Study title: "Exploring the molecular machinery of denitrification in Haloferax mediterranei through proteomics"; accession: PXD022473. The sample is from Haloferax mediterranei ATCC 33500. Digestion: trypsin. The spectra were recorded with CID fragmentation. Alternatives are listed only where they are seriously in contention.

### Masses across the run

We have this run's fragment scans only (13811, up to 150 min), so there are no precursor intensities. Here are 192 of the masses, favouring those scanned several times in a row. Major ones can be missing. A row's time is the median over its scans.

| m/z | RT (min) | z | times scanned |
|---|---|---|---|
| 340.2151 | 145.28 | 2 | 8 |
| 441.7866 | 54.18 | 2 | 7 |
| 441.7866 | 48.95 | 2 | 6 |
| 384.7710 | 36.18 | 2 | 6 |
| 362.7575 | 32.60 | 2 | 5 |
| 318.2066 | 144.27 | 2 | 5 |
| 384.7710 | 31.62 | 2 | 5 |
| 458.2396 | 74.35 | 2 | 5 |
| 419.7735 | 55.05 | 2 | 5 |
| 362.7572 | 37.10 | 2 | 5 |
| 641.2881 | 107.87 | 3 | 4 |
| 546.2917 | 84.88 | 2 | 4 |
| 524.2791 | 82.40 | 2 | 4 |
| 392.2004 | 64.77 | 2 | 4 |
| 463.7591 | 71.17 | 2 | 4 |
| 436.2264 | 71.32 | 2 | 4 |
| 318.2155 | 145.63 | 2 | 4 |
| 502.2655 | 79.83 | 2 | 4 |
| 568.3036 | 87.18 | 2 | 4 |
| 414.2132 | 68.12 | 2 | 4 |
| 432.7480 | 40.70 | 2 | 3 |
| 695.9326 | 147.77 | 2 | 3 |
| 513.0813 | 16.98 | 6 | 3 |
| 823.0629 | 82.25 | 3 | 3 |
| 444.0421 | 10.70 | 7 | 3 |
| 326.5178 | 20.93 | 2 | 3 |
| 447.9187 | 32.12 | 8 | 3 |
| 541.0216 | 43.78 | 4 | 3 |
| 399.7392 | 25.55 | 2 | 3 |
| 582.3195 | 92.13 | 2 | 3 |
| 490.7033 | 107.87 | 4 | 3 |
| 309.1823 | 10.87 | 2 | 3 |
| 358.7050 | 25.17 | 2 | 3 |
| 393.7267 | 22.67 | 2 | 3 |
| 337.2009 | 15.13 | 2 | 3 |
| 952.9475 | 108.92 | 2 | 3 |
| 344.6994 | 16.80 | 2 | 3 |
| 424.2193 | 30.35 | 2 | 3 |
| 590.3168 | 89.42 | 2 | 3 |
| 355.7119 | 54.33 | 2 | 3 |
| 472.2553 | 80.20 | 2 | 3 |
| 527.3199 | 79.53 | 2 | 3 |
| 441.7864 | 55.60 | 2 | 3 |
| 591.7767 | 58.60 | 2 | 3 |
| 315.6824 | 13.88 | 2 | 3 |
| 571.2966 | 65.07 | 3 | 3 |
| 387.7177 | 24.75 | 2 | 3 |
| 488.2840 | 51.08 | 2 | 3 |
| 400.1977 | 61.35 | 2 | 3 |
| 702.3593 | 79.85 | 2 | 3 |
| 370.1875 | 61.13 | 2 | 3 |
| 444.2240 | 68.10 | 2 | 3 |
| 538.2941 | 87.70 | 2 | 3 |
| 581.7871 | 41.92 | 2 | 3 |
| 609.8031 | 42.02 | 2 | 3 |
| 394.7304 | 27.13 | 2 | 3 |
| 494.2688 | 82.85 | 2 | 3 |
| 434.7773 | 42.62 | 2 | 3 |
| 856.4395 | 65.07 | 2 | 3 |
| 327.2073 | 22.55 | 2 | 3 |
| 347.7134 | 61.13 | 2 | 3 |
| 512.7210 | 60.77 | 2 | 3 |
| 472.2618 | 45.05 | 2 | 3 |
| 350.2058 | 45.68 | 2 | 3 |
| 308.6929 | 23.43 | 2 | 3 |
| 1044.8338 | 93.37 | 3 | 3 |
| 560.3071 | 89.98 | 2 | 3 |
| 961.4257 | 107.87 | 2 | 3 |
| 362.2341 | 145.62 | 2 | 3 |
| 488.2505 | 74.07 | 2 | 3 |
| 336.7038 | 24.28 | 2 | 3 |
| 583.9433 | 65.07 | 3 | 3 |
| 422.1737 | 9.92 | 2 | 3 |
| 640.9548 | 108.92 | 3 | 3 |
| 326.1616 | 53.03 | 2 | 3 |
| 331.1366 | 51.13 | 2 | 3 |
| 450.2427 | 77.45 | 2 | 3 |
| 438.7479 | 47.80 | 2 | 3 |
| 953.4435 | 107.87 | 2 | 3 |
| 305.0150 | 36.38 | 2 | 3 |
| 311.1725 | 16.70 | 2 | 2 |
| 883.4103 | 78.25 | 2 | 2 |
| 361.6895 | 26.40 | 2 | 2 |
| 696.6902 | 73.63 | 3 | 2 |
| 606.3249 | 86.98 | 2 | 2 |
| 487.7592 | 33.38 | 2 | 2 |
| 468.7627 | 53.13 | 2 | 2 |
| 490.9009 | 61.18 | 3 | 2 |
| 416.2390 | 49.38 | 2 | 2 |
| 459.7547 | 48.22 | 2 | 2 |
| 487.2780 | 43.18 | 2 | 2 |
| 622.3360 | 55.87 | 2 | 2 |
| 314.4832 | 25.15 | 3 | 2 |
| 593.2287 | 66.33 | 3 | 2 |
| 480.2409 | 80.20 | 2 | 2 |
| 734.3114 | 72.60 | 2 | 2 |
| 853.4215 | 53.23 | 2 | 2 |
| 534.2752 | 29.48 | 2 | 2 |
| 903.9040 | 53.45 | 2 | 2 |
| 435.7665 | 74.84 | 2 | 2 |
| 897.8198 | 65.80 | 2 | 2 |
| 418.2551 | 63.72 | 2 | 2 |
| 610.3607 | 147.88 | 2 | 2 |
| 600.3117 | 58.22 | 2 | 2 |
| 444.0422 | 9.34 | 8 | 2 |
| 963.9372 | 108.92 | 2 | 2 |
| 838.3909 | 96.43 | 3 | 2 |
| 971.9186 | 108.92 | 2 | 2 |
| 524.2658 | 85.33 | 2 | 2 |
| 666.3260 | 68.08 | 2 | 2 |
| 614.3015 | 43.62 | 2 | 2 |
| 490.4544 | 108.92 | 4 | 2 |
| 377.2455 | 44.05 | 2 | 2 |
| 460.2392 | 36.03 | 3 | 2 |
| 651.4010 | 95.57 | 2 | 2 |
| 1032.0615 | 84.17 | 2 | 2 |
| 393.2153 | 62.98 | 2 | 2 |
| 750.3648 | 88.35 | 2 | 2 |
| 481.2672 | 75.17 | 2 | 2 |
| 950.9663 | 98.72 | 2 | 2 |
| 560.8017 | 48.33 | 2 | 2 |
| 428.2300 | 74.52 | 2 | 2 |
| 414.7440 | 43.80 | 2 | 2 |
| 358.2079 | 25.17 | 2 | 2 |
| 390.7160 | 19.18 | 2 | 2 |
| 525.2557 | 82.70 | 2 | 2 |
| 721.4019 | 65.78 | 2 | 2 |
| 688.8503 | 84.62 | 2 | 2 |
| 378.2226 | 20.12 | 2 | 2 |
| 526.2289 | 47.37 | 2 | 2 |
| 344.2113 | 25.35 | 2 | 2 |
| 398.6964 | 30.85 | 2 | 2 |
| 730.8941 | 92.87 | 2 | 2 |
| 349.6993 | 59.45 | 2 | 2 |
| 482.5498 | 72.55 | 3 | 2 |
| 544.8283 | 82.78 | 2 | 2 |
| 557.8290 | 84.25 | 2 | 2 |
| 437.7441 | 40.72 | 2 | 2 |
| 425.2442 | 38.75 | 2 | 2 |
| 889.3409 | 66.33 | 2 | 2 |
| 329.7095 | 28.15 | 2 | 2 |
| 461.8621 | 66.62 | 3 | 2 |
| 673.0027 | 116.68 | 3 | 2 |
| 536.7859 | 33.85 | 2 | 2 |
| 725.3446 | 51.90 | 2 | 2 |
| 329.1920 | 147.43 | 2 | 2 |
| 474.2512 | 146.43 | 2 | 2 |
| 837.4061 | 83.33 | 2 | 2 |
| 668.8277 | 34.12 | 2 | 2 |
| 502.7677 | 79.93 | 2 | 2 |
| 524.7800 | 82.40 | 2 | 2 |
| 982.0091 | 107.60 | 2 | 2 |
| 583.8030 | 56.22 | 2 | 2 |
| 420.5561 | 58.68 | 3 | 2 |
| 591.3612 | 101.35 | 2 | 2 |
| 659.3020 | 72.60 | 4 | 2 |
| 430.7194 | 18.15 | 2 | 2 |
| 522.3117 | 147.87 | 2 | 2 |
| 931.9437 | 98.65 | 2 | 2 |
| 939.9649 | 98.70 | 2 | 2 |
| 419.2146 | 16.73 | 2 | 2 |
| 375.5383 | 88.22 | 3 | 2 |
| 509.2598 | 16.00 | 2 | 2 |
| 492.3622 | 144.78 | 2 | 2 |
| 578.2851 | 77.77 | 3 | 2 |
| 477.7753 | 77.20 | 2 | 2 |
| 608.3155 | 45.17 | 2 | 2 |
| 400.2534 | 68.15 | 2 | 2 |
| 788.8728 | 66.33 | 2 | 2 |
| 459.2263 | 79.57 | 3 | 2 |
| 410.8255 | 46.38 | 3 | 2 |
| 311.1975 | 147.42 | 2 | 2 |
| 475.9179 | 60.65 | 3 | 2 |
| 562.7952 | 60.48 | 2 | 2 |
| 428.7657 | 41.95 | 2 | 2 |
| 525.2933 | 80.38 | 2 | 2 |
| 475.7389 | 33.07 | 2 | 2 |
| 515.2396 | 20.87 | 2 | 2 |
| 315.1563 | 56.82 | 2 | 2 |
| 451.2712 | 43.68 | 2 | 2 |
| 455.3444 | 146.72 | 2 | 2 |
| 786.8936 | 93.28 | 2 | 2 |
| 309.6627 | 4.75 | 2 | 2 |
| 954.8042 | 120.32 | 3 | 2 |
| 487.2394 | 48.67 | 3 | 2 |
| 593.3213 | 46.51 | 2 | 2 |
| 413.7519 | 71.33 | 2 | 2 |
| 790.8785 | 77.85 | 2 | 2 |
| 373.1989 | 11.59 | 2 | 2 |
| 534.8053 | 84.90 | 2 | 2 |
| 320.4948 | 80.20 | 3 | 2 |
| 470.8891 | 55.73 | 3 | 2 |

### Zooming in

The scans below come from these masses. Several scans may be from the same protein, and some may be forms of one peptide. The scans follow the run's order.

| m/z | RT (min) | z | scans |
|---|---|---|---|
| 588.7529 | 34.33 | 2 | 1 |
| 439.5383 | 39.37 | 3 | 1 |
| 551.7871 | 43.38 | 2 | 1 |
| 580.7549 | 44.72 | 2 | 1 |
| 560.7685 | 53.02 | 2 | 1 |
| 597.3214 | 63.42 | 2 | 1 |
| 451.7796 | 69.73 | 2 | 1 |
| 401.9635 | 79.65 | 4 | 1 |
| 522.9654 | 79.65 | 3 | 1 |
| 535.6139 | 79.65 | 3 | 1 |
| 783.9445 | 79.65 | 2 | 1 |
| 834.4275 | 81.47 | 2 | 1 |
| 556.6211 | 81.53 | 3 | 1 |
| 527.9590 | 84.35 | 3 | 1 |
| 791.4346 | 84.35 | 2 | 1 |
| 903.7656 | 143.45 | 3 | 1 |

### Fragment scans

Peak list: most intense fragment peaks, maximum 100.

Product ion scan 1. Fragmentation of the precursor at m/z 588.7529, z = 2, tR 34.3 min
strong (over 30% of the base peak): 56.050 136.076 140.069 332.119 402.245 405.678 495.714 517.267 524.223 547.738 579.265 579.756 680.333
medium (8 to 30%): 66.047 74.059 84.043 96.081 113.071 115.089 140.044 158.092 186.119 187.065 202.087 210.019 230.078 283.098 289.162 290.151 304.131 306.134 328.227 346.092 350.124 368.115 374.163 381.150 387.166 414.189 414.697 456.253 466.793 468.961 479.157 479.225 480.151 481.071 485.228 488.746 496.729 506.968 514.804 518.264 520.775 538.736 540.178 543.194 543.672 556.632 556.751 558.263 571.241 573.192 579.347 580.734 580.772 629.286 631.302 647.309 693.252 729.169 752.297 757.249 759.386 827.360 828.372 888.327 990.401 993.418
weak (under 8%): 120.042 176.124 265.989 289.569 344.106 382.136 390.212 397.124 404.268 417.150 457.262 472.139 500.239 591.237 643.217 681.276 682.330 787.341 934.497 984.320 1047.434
Sequence: EGYM(ox)YDLNR (confident)
Fragment annotation: 289.162 y2; 402.245 y3; 517.267 y4; 680.333 y5; 827.360 y6; 414.189 y6++; 495.714 y7++; 1047.434 y8; 524.223 y8++; 350.124 b3; 888.327 b7; 158.092 y1-NH3; 500.239 y4-NH3; 405.678 y6-NH3++; 332.119 b3-H2O; 479.157 b4-H2O; 757.249 b6-H2O; 556.751 parent-CH4SO++; 579.756 parent-H2O++; 84.043 imm(E-H2O); 136.076 imm(Y)

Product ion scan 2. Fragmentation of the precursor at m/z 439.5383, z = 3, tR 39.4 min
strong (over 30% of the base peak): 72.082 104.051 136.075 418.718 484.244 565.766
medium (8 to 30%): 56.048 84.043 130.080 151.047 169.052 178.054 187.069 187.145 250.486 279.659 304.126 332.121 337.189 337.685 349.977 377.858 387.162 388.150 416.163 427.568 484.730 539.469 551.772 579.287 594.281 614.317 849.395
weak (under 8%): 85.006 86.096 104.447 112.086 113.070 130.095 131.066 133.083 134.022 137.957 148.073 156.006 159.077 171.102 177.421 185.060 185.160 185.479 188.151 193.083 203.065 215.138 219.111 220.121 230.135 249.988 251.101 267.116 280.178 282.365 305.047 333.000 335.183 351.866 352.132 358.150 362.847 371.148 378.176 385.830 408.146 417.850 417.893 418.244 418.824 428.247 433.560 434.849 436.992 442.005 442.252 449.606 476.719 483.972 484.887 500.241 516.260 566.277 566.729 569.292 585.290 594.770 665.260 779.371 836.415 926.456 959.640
Compared with scan 1, the neutral mass is about 140.10 Da heavier. Moved by the same mass, divided by the ion's charge: scan 1's y6++ to 484.244 (y7++ here), y7++ to 565.766 (y8++ here), y8++ to 594.281 (y9++ here).
Sequence: EGYMYDLNRR (probable)
Fragment annotation: 337.189 y5++; 836.415 y6; 418.718 y6++; 484.244 y7++; 565.766 y8++; 594.281 y9++; 187.069 b2; 585.290 y9-H2O++; 332.121 b3-H2O; 159.077 a2; 352.132 internal GYM; 84.043 imm(E-H2O); 86.096 imm(L/I); 104.051 imm(M); 112.086 imm(R-NH3); 136.075 imm(Y)

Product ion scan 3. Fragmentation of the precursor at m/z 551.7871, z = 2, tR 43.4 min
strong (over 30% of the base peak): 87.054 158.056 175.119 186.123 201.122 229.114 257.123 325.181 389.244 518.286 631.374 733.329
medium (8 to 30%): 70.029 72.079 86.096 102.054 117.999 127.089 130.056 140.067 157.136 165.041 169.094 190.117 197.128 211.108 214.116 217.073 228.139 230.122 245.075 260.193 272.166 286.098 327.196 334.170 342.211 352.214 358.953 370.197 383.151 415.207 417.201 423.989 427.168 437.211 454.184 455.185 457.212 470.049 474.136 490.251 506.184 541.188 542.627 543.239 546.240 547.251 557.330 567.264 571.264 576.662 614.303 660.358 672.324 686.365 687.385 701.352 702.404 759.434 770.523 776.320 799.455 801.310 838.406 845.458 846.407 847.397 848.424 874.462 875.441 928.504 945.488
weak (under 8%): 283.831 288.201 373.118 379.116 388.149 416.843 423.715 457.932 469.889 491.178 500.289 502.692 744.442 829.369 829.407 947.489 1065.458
Sequence: SSEIEATLPR (probable)
Fragment annotation: 175.119 y1; 272.166 y2; 557.330 y5; 799.455 y7; 928.504 y8; 417.201 b4; 546.240 b5; 286.098 b3-H2O; 86.096 imm(L/I); 102.054 imm(E)

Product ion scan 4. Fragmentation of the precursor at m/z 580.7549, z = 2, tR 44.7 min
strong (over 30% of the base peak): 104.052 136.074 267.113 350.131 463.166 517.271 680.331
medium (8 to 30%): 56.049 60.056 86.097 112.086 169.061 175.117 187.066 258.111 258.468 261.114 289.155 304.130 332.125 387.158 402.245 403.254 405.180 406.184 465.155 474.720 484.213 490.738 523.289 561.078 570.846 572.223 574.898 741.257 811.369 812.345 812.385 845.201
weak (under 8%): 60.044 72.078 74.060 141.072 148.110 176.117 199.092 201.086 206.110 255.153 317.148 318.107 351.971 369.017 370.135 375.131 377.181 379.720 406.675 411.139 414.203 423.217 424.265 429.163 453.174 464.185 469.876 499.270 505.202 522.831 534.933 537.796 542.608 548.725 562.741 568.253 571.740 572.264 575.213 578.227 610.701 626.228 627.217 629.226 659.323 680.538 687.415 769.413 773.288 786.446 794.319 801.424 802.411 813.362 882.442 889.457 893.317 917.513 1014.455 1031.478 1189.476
Relative to scan 1, the neutral mass is about 16.00 Da lighter. Recurring here: scan 1's b3, y2, y3, y4 and y5. Moved by the same mass, divided by the ion's charge: that scan's y6 to 811.369, y6++ to 406.184.
Sequence: EGYMYDLNR (confident)
Fragment annotation: 175.117 y1; 289.155 y2; 402.245 y3; 517.271 y4; 680.331 y5; 811.369 y6; 406.184 y6++; 350.131 b3; 499.270 y4-H2O; 169.061 b2-H2O; 332.125 b3-H2O; 463.166 b4-H2O; 626.228 b5-H2O; 741.257 b6-H2O; 571.740 parent-H2O++; 86.097 imm(L/I); 104.052 imm(M); 112.086 imm(R-NH3); 136.074 imm(Y)

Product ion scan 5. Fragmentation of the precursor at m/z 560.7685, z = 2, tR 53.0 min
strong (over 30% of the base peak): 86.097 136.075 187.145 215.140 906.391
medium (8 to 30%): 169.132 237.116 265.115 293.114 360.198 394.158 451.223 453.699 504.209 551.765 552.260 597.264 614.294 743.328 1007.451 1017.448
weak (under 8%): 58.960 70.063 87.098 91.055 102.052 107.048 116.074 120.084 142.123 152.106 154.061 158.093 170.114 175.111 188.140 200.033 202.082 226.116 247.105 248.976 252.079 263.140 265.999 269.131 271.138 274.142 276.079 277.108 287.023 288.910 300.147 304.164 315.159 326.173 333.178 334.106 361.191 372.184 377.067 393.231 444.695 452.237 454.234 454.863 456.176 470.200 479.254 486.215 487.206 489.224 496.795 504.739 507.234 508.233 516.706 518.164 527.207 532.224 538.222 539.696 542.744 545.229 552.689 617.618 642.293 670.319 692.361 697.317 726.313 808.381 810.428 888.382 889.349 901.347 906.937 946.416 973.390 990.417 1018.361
Sequence: LTYEYFER (confident)
Fragment annotation: 304.164 y2; 451.223 y3; 614.294 y4; 743.328 y5; 906.391 y6; 453.699 y6++; 1007.451 y7; 215.140 b2; 670.319 b5; 946.416 b7; 158.093 y1-NH3; 597.264 y4-NH3; 726.313 y5-NH3; 888.382 y6-H2O; 444.695 y6-H2O++; 990.417 y7-NH3; 360.198 b3-H2O; 187.145 a2; 551.765 parent-H2O++; 552.260 parent-NH3++; 293.114 internal YE; 394.158 internal TYE; 456.176 internal YEY; 86.097 imm(L/I); 136.075 imm(Y)

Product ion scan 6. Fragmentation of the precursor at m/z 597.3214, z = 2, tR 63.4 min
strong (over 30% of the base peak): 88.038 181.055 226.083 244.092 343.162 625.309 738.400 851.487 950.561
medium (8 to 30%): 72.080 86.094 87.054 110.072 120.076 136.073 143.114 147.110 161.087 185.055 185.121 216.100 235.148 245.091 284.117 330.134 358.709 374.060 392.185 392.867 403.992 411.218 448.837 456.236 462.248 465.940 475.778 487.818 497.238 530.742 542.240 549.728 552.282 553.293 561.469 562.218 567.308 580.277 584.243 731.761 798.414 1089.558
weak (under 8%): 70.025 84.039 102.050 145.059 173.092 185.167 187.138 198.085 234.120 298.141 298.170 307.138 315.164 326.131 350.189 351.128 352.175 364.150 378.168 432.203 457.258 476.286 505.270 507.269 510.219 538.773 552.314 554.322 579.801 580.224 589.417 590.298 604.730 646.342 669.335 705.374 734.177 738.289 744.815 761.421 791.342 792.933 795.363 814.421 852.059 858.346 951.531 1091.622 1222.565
Sequence: NEVLLYDISK (confident)
Fragment annotation: 147.110 y1; 462.248 y4; 625.309 y5; 738.400 y6; 851.487 y7; 950.561 y8; 475.778 y8++; 244.092 b2; 343.162 b3; 456.236 b4; 226.083 b2-H2O; 326.131 b3-NH3; 552.314 b5-NH3; 87.054 a1; 216.100 a2; 315.164 a3; 72.080 imm(V); 86.094 imm(L/I); 88.038 imm(D); 136.073 imm(Y)

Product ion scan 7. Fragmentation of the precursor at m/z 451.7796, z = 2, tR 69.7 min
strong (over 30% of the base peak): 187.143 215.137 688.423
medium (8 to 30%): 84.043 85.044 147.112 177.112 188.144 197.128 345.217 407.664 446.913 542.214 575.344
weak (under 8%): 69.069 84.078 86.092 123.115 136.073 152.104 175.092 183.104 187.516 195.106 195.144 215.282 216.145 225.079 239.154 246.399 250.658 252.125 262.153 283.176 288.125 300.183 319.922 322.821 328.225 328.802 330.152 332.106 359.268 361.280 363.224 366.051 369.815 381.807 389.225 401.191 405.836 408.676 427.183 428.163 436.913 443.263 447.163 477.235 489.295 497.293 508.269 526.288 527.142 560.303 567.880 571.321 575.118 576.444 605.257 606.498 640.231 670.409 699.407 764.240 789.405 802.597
Sequence: TILSELVK (likely)
Fragment annotation: 147.112 y1; 359.268 y3; 575.344 y5; 688.423 y6; 215.137 b2; 328.225 b3; 670.409 y6-H2O; 197.128 b2-H2O; 526.288 b5-H2O; 187.143 a2; 443.263 parent-NH3++; 84.043 imm(E-H2O)

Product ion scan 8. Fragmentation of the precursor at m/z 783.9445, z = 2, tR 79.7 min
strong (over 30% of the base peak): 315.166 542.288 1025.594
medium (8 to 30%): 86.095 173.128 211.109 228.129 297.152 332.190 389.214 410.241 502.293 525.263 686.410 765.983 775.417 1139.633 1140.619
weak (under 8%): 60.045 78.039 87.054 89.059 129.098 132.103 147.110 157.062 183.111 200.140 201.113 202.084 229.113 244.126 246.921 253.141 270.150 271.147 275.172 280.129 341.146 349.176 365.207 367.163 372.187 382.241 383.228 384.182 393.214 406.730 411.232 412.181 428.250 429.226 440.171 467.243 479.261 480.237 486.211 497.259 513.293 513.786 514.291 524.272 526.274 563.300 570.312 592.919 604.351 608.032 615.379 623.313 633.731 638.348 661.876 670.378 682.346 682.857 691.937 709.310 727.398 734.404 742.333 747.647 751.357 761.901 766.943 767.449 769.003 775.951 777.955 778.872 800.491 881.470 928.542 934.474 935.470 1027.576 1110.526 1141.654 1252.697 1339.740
Sequence: LNSLNPELAILGGQK (confident)
Fragment annotation: 147.110 y1; 275.172 y2; 332.190 y3; 389.214 y4; 502.293 y5; 615.379 y6; 686.410 y7; 928.542 y9; 1025.594 y10; 513.293 y10++; 1139.633 y11; 570.312 y11++; 1252.697 y12; 1339.740 y13; 670.378 y13++; 727.398 y14++; 228.129 b2; 315.166 b3; 428.250 b4; 542.288 b5; 881.470 b8; 372.187 y4-NH3; 661.876 y13-NH3++; 211.109 b2-NH3; 297.152 b3-H2O; 410.241 b4-H2O; 411.232 b4-NH3; 524.272 b5-H2O; 525.263 b5-NH3; 751.357 b7-NH3; 935.470 b9-NH3; 200.140 a2; 514.291 a5; 775.417 parent-NH3++; 341.146 internal NPE; 60.045 imm(S); 86.095 imm(L/I); 87.054 imm(N)

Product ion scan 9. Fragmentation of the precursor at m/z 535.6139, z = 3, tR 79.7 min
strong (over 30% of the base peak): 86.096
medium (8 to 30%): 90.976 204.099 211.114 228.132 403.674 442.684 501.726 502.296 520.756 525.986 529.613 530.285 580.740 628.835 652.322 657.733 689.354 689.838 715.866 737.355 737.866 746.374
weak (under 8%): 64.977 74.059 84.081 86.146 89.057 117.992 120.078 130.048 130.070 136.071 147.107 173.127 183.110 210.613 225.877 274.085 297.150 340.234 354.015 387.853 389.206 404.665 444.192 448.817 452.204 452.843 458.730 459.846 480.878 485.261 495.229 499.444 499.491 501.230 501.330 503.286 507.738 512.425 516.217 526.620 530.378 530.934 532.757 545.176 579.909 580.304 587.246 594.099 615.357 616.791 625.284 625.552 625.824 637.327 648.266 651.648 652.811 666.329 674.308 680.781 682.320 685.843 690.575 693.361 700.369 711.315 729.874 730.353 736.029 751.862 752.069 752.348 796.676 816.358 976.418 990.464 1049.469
Sequence: no reliable match

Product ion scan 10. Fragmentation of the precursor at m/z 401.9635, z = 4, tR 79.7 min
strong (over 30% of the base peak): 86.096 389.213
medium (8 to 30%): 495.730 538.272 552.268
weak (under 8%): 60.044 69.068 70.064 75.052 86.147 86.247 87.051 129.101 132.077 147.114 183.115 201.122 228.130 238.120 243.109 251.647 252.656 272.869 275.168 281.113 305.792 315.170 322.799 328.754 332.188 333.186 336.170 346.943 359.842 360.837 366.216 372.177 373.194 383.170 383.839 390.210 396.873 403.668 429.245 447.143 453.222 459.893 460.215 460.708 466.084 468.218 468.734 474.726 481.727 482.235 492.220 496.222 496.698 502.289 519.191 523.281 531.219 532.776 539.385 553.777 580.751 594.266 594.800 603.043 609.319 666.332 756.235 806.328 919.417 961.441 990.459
Relative to scan 8, the neutral mass is about 37.95 Da heavier. Recurring here: scan 8's b2, b3, y1, y2, y3, y4 and y5. Shifted by that mass: scan 8's b8 to 919.417.
Sequence: LNSLNPELAILGGQK with a calcium ion in place of two protons (+37.947 Da); the site is not settled (probable)
Fragment annotation: 147.114 y1; 275.168 y2; 332.188 y3; 389.213 y4; 502.289 y5; 251.647 y5++; 228.130 b2; 315.170 b3; 806.328 b7; 919.417 b8; 990.459 b9; 129.101 y1-H2O; 523.281 y10-H2O++; 201.122 internal SL; 243.109 internal GGQ; 60.044 imm(S); 70.064 imm(P); 86.096 imm(L/I)

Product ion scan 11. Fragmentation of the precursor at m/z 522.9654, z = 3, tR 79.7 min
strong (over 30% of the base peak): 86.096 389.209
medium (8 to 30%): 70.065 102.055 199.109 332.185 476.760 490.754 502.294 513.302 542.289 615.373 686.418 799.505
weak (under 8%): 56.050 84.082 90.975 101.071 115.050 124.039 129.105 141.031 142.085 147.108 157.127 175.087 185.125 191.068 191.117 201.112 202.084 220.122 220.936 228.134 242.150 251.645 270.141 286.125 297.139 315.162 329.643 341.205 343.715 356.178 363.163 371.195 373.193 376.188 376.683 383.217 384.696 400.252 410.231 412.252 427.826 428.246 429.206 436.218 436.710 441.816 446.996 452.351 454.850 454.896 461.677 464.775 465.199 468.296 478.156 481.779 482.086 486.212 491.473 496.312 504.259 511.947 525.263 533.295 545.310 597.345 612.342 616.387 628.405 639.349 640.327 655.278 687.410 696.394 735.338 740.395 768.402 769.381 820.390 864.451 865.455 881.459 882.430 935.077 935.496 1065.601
The same neutral mass as scan 8, at another charge and at about the same time. Shared peaks include scan 8's b4, b5, b8, y4, y5, y6, y7 and y10++.
Sequence: LNSLNPELAILGGQK (confident)
Fragment annotation: 389.209 y4; 502.294 y5; 615.373 y6; 686.418 y7; 343.715 y7++; 799.505 y8; 400.252 y8++; 464.775 y9++; 513.302 y10++; 228.134 b2; 315.162 b3; 428.246 b4; 542.289 b5; 639.349 b6; 768.402 b7; 881.459 b8; 1065.601 b10; 525.263 b5-NH3; 864.451 b8-NH3; 935.496 b9-NH3; 740.395 a7; 115.050 internal GG; 429.206 internal NSLN; 70.065 imm(P); 86.096 imm(L/I); 101.071 imm(Q); 102.055 imm(E)

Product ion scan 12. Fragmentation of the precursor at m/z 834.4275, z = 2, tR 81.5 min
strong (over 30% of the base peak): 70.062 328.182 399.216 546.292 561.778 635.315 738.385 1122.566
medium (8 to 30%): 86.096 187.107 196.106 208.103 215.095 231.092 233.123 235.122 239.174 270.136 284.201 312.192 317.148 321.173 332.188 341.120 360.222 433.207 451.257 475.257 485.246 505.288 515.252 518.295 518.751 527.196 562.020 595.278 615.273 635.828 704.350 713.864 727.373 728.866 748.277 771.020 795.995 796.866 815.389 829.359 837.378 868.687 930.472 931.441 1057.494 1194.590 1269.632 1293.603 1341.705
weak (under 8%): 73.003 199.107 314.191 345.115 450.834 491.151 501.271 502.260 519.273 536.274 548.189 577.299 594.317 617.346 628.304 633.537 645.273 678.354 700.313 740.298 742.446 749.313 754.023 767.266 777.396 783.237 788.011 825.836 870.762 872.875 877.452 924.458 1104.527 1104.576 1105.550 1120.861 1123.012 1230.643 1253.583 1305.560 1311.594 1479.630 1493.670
Sequence: DVLAFPTWPHETVR (confident)
Fragment annotation: 738.385 y6; 924.458 y7; 1122.566 y9; 561.778 y9++; 1269.632 y10; 635.315 y10++; 727.373 y12++; 328.182 b3; 399.216 b4; 546.292 b5; 930.472 b8; 1293.603 b11; 1104.576 y9-H2O; 1105.550 y9-NH3; 187.107 a2; 518.295 a5; 199.107 internal PT; 70.062 imm(P); 86.096 imm(L/I)

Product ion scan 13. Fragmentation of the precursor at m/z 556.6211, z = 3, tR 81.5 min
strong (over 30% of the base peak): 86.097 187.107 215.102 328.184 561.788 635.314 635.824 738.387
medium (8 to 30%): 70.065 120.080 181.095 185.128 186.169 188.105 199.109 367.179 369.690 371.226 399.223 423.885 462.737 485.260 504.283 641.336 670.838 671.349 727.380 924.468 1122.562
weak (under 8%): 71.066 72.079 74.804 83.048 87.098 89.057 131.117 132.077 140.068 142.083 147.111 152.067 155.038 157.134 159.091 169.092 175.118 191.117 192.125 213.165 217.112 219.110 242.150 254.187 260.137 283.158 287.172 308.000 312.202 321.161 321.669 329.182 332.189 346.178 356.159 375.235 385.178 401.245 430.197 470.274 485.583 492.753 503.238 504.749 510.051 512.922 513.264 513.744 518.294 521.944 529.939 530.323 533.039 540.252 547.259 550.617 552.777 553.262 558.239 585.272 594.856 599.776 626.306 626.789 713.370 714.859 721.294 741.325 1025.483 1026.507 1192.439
Same neutral mass as scan 12, in a different charge state and at about the same time. Recurring here: that scan's b3, b4, y6, y7, y9, y9++, y10++ and y12++.
Sequence: DVLAFPTWPHETVR (confident)
Fragment annotation: 175.118 y1; 375.235 y3; 504.283 y4; 641.336 y5; 738.387 y6; 924.468 y7; 462.737 y7++; 513.264 y8++; 1122.562 y9; 561.788 y9++; 635.314 y10++; 670.838 y11++; 727.380 y12++; 485.260 y12+++; 215.102 b2; 328.184 b3; 399.223 b4; 504.749 y8-NH3++; 552.777 y9-H2O++; 187.107 a2; 371.226 a4; 550.617 parent-H2O+++; 157.134 internal LA-CO; 181.095 internal PT-H2O; 185.128 internal LA; 191.117 internal AF-CO; 199.109 internal PT; 219.110 internal AF; 346.178 internal FPT; 70.065 imm(P); 72.079 imm(V); 86.097 imm(L/I); 120.080 imm(F); 159.091 imm(W)

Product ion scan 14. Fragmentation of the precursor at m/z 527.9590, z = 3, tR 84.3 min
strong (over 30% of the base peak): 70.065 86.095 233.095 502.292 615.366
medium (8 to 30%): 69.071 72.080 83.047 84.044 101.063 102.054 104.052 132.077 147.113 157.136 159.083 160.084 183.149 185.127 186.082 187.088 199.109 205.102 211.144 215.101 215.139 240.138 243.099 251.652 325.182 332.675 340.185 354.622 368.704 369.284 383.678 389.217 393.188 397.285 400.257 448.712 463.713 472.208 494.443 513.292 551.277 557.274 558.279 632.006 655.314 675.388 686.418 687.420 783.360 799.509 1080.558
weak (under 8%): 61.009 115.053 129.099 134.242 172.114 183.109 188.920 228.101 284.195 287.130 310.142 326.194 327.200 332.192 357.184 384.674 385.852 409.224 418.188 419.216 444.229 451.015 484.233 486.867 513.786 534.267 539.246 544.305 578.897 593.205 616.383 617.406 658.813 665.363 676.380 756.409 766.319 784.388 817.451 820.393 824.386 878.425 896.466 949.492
Sequence: MTPLNPELAILGGQK (confident)
Fragment annotation: 147.113 y1; 332.192 y3; 389.217 y4; 502.292 y5; 251.652 y5++; 686.418 y7; 799.509 y8; 400.257 y8++; 675.388 y13++; 233.095 b2; 557.274 b5; 783.360 b7; 896.466 b8; 1080.558 b10; 949.492 b9-H2O; 205.102 a2; 284.195 internal ILG; 340.185 internal PEL; 70.065 imm(P); 84.044 imm(E-H2O); 86.095 imm(L/I); 102.054 imm(E); 104.052 imm(M)

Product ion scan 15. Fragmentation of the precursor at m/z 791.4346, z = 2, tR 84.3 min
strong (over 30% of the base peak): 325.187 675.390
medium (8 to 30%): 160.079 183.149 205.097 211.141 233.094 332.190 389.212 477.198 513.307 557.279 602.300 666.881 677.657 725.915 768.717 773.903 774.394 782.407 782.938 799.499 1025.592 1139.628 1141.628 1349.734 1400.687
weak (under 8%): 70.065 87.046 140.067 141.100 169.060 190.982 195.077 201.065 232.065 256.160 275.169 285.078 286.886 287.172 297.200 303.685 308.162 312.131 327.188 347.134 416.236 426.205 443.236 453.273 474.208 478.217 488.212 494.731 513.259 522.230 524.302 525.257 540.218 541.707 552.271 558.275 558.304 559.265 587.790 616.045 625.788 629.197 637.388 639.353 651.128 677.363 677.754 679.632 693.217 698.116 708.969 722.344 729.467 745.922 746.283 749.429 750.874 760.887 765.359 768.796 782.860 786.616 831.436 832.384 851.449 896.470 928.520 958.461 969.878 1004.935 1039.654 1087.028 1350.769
The same neutral mass as scan 14, in a different charge state and at about the same time. The peaks in common include scan 14's b2, b5, y3, y4, y8 and y13++.
Sequence: MTPLNPELAILGGQK (confident)
Fragment annotation: 275.169 y2; 332.190 y3; 389.212 y4; 799.499 y8; 1025.592 y10; 513.307 y10++; 1139.628 y11; 675.390 y13++; 725.915 y14++; 233.094 b2; 443.236 b4; 557.279 b5; 666.881 y13-NH3++; 312.131 b3-H2O; 765.359 b7-H2O; 205.097 a2; 325.187 internal PLN; 524.302 internal PELAI; 637.388 internal PELAIL; 70.065 imm(P)

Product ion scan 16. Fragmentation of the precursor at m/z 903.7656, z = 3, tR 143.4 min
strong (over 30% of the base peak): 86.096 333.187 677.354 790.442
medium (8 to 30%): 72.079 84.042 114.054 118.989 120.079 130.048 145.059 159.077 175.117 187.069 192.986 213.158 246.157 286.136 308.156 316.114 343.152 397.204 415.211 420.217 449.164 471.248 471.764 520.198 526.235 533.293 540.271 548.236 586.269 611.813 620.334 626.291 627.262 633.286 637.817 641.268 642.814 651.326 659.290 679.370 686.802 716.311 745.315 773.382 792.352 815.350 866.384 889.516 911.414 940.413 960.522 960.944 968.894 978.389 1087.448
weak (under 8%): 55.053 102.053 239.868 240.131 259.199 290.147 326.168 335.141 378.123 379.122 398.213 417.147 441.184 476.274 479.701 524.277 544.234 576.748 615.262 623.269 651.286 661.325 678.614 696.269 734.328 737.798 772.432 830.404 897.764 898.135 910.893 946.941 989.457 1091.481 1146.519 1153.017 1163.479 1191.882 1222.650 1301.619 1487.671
Sequence: ETLAEDIGEETLADFDAVLGSLSSAR (probable)
Fragment annotation: 175.117 y1; 246.157 y2; 333.187 y3; 420.217 y4; 620.334 y6; 677.354 y7; 790.442 y8; 889.516 y9; 1222.650 y12; 611.813 y12++; 415.211 b4; 659.290 b6; 1301.619 b12; 1487.671 b14; 772.432 y8-H2O; 471.764 y10-H2O++; 960.944 y19-NH3++; 326.168 b3-H2O; 397.204 b4-H2O; 641.268 b6-H2O; 940.413 b9-H2O; 897.764 parent-H2O+++; 145.059 internal GS; 159.077 internal SA; 187.069 internal GE; 213.158 internal VL; 286.136 internal DIG; 316.114 internal AED; 449.164 internal ADFD; 72.079 imm(V); 86.096 imm(L/I); 120.079 imm(F)

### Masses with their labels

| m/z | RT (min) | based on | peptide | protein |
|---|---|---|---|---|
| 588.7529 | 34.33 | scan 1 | EGYM(ox)YDLNR | petD |
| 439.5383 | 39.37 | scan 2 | EGYMYDLNRR | petD |
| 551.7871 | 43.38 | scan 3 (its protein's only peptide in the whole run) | SSEIEATLPR | Archaeal flagella assembly protein J (I3R3D7) (rests on one peptide) |
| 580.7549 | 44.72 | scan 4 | EGYMYDLNR | petD |
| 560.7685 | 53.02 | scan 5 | LTYEYFER | petD |
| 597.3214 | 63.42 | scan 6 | NEVLLYDISK | Transcriptional regulator (I3R8G3) |
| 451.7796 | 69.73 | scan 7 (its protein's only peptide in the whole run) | TILSELVK (uncertain) | Uncharacterized protein (I3RAI2), if the peptide is right (rests on one peptide) |
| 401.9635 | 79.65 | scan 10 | LNSLNPELAILGGQK, carrying a calcium ion in place of two protons (+37.947 Da) at an undetermined site | petD |
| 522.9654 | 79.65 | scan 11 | LNSLNPELAILGGQK | petD |
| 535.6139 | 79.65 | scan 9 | unknown | - |
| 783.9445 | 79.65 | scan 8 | LNSLNPELAILGGQK | petD |
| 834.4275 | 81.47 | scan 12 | DVLAFPTWPHETVR | petD |
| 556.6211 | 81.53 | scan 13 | DVLAFPTWPHETVR | petD |
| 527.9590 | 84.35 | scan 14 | MTPLNPELAILGGQK | a variant or close relative of petD |
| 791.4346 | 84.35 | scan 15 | MTPLNPELAILGGQK | a variant or close relative of petD |
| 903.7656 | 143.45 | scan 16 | ETLAEDIGEETLADFDAVLGSLSSAR | Transcriptional regulator (I3R8G3) |

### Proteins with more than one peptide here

- Scans 1, 2, 4, 5, 8, 10, 11, 12, 13, 14 and 15: 6 peptides of Cytochrome B (petD, I3R2S3) or of its close relatives.
- Scans 6 and 16: 2 peptides of Transcriptional regulator (HFX_2853, I3R8G3). These scans cover residues 155-180 and 199-208 of its 275 residues.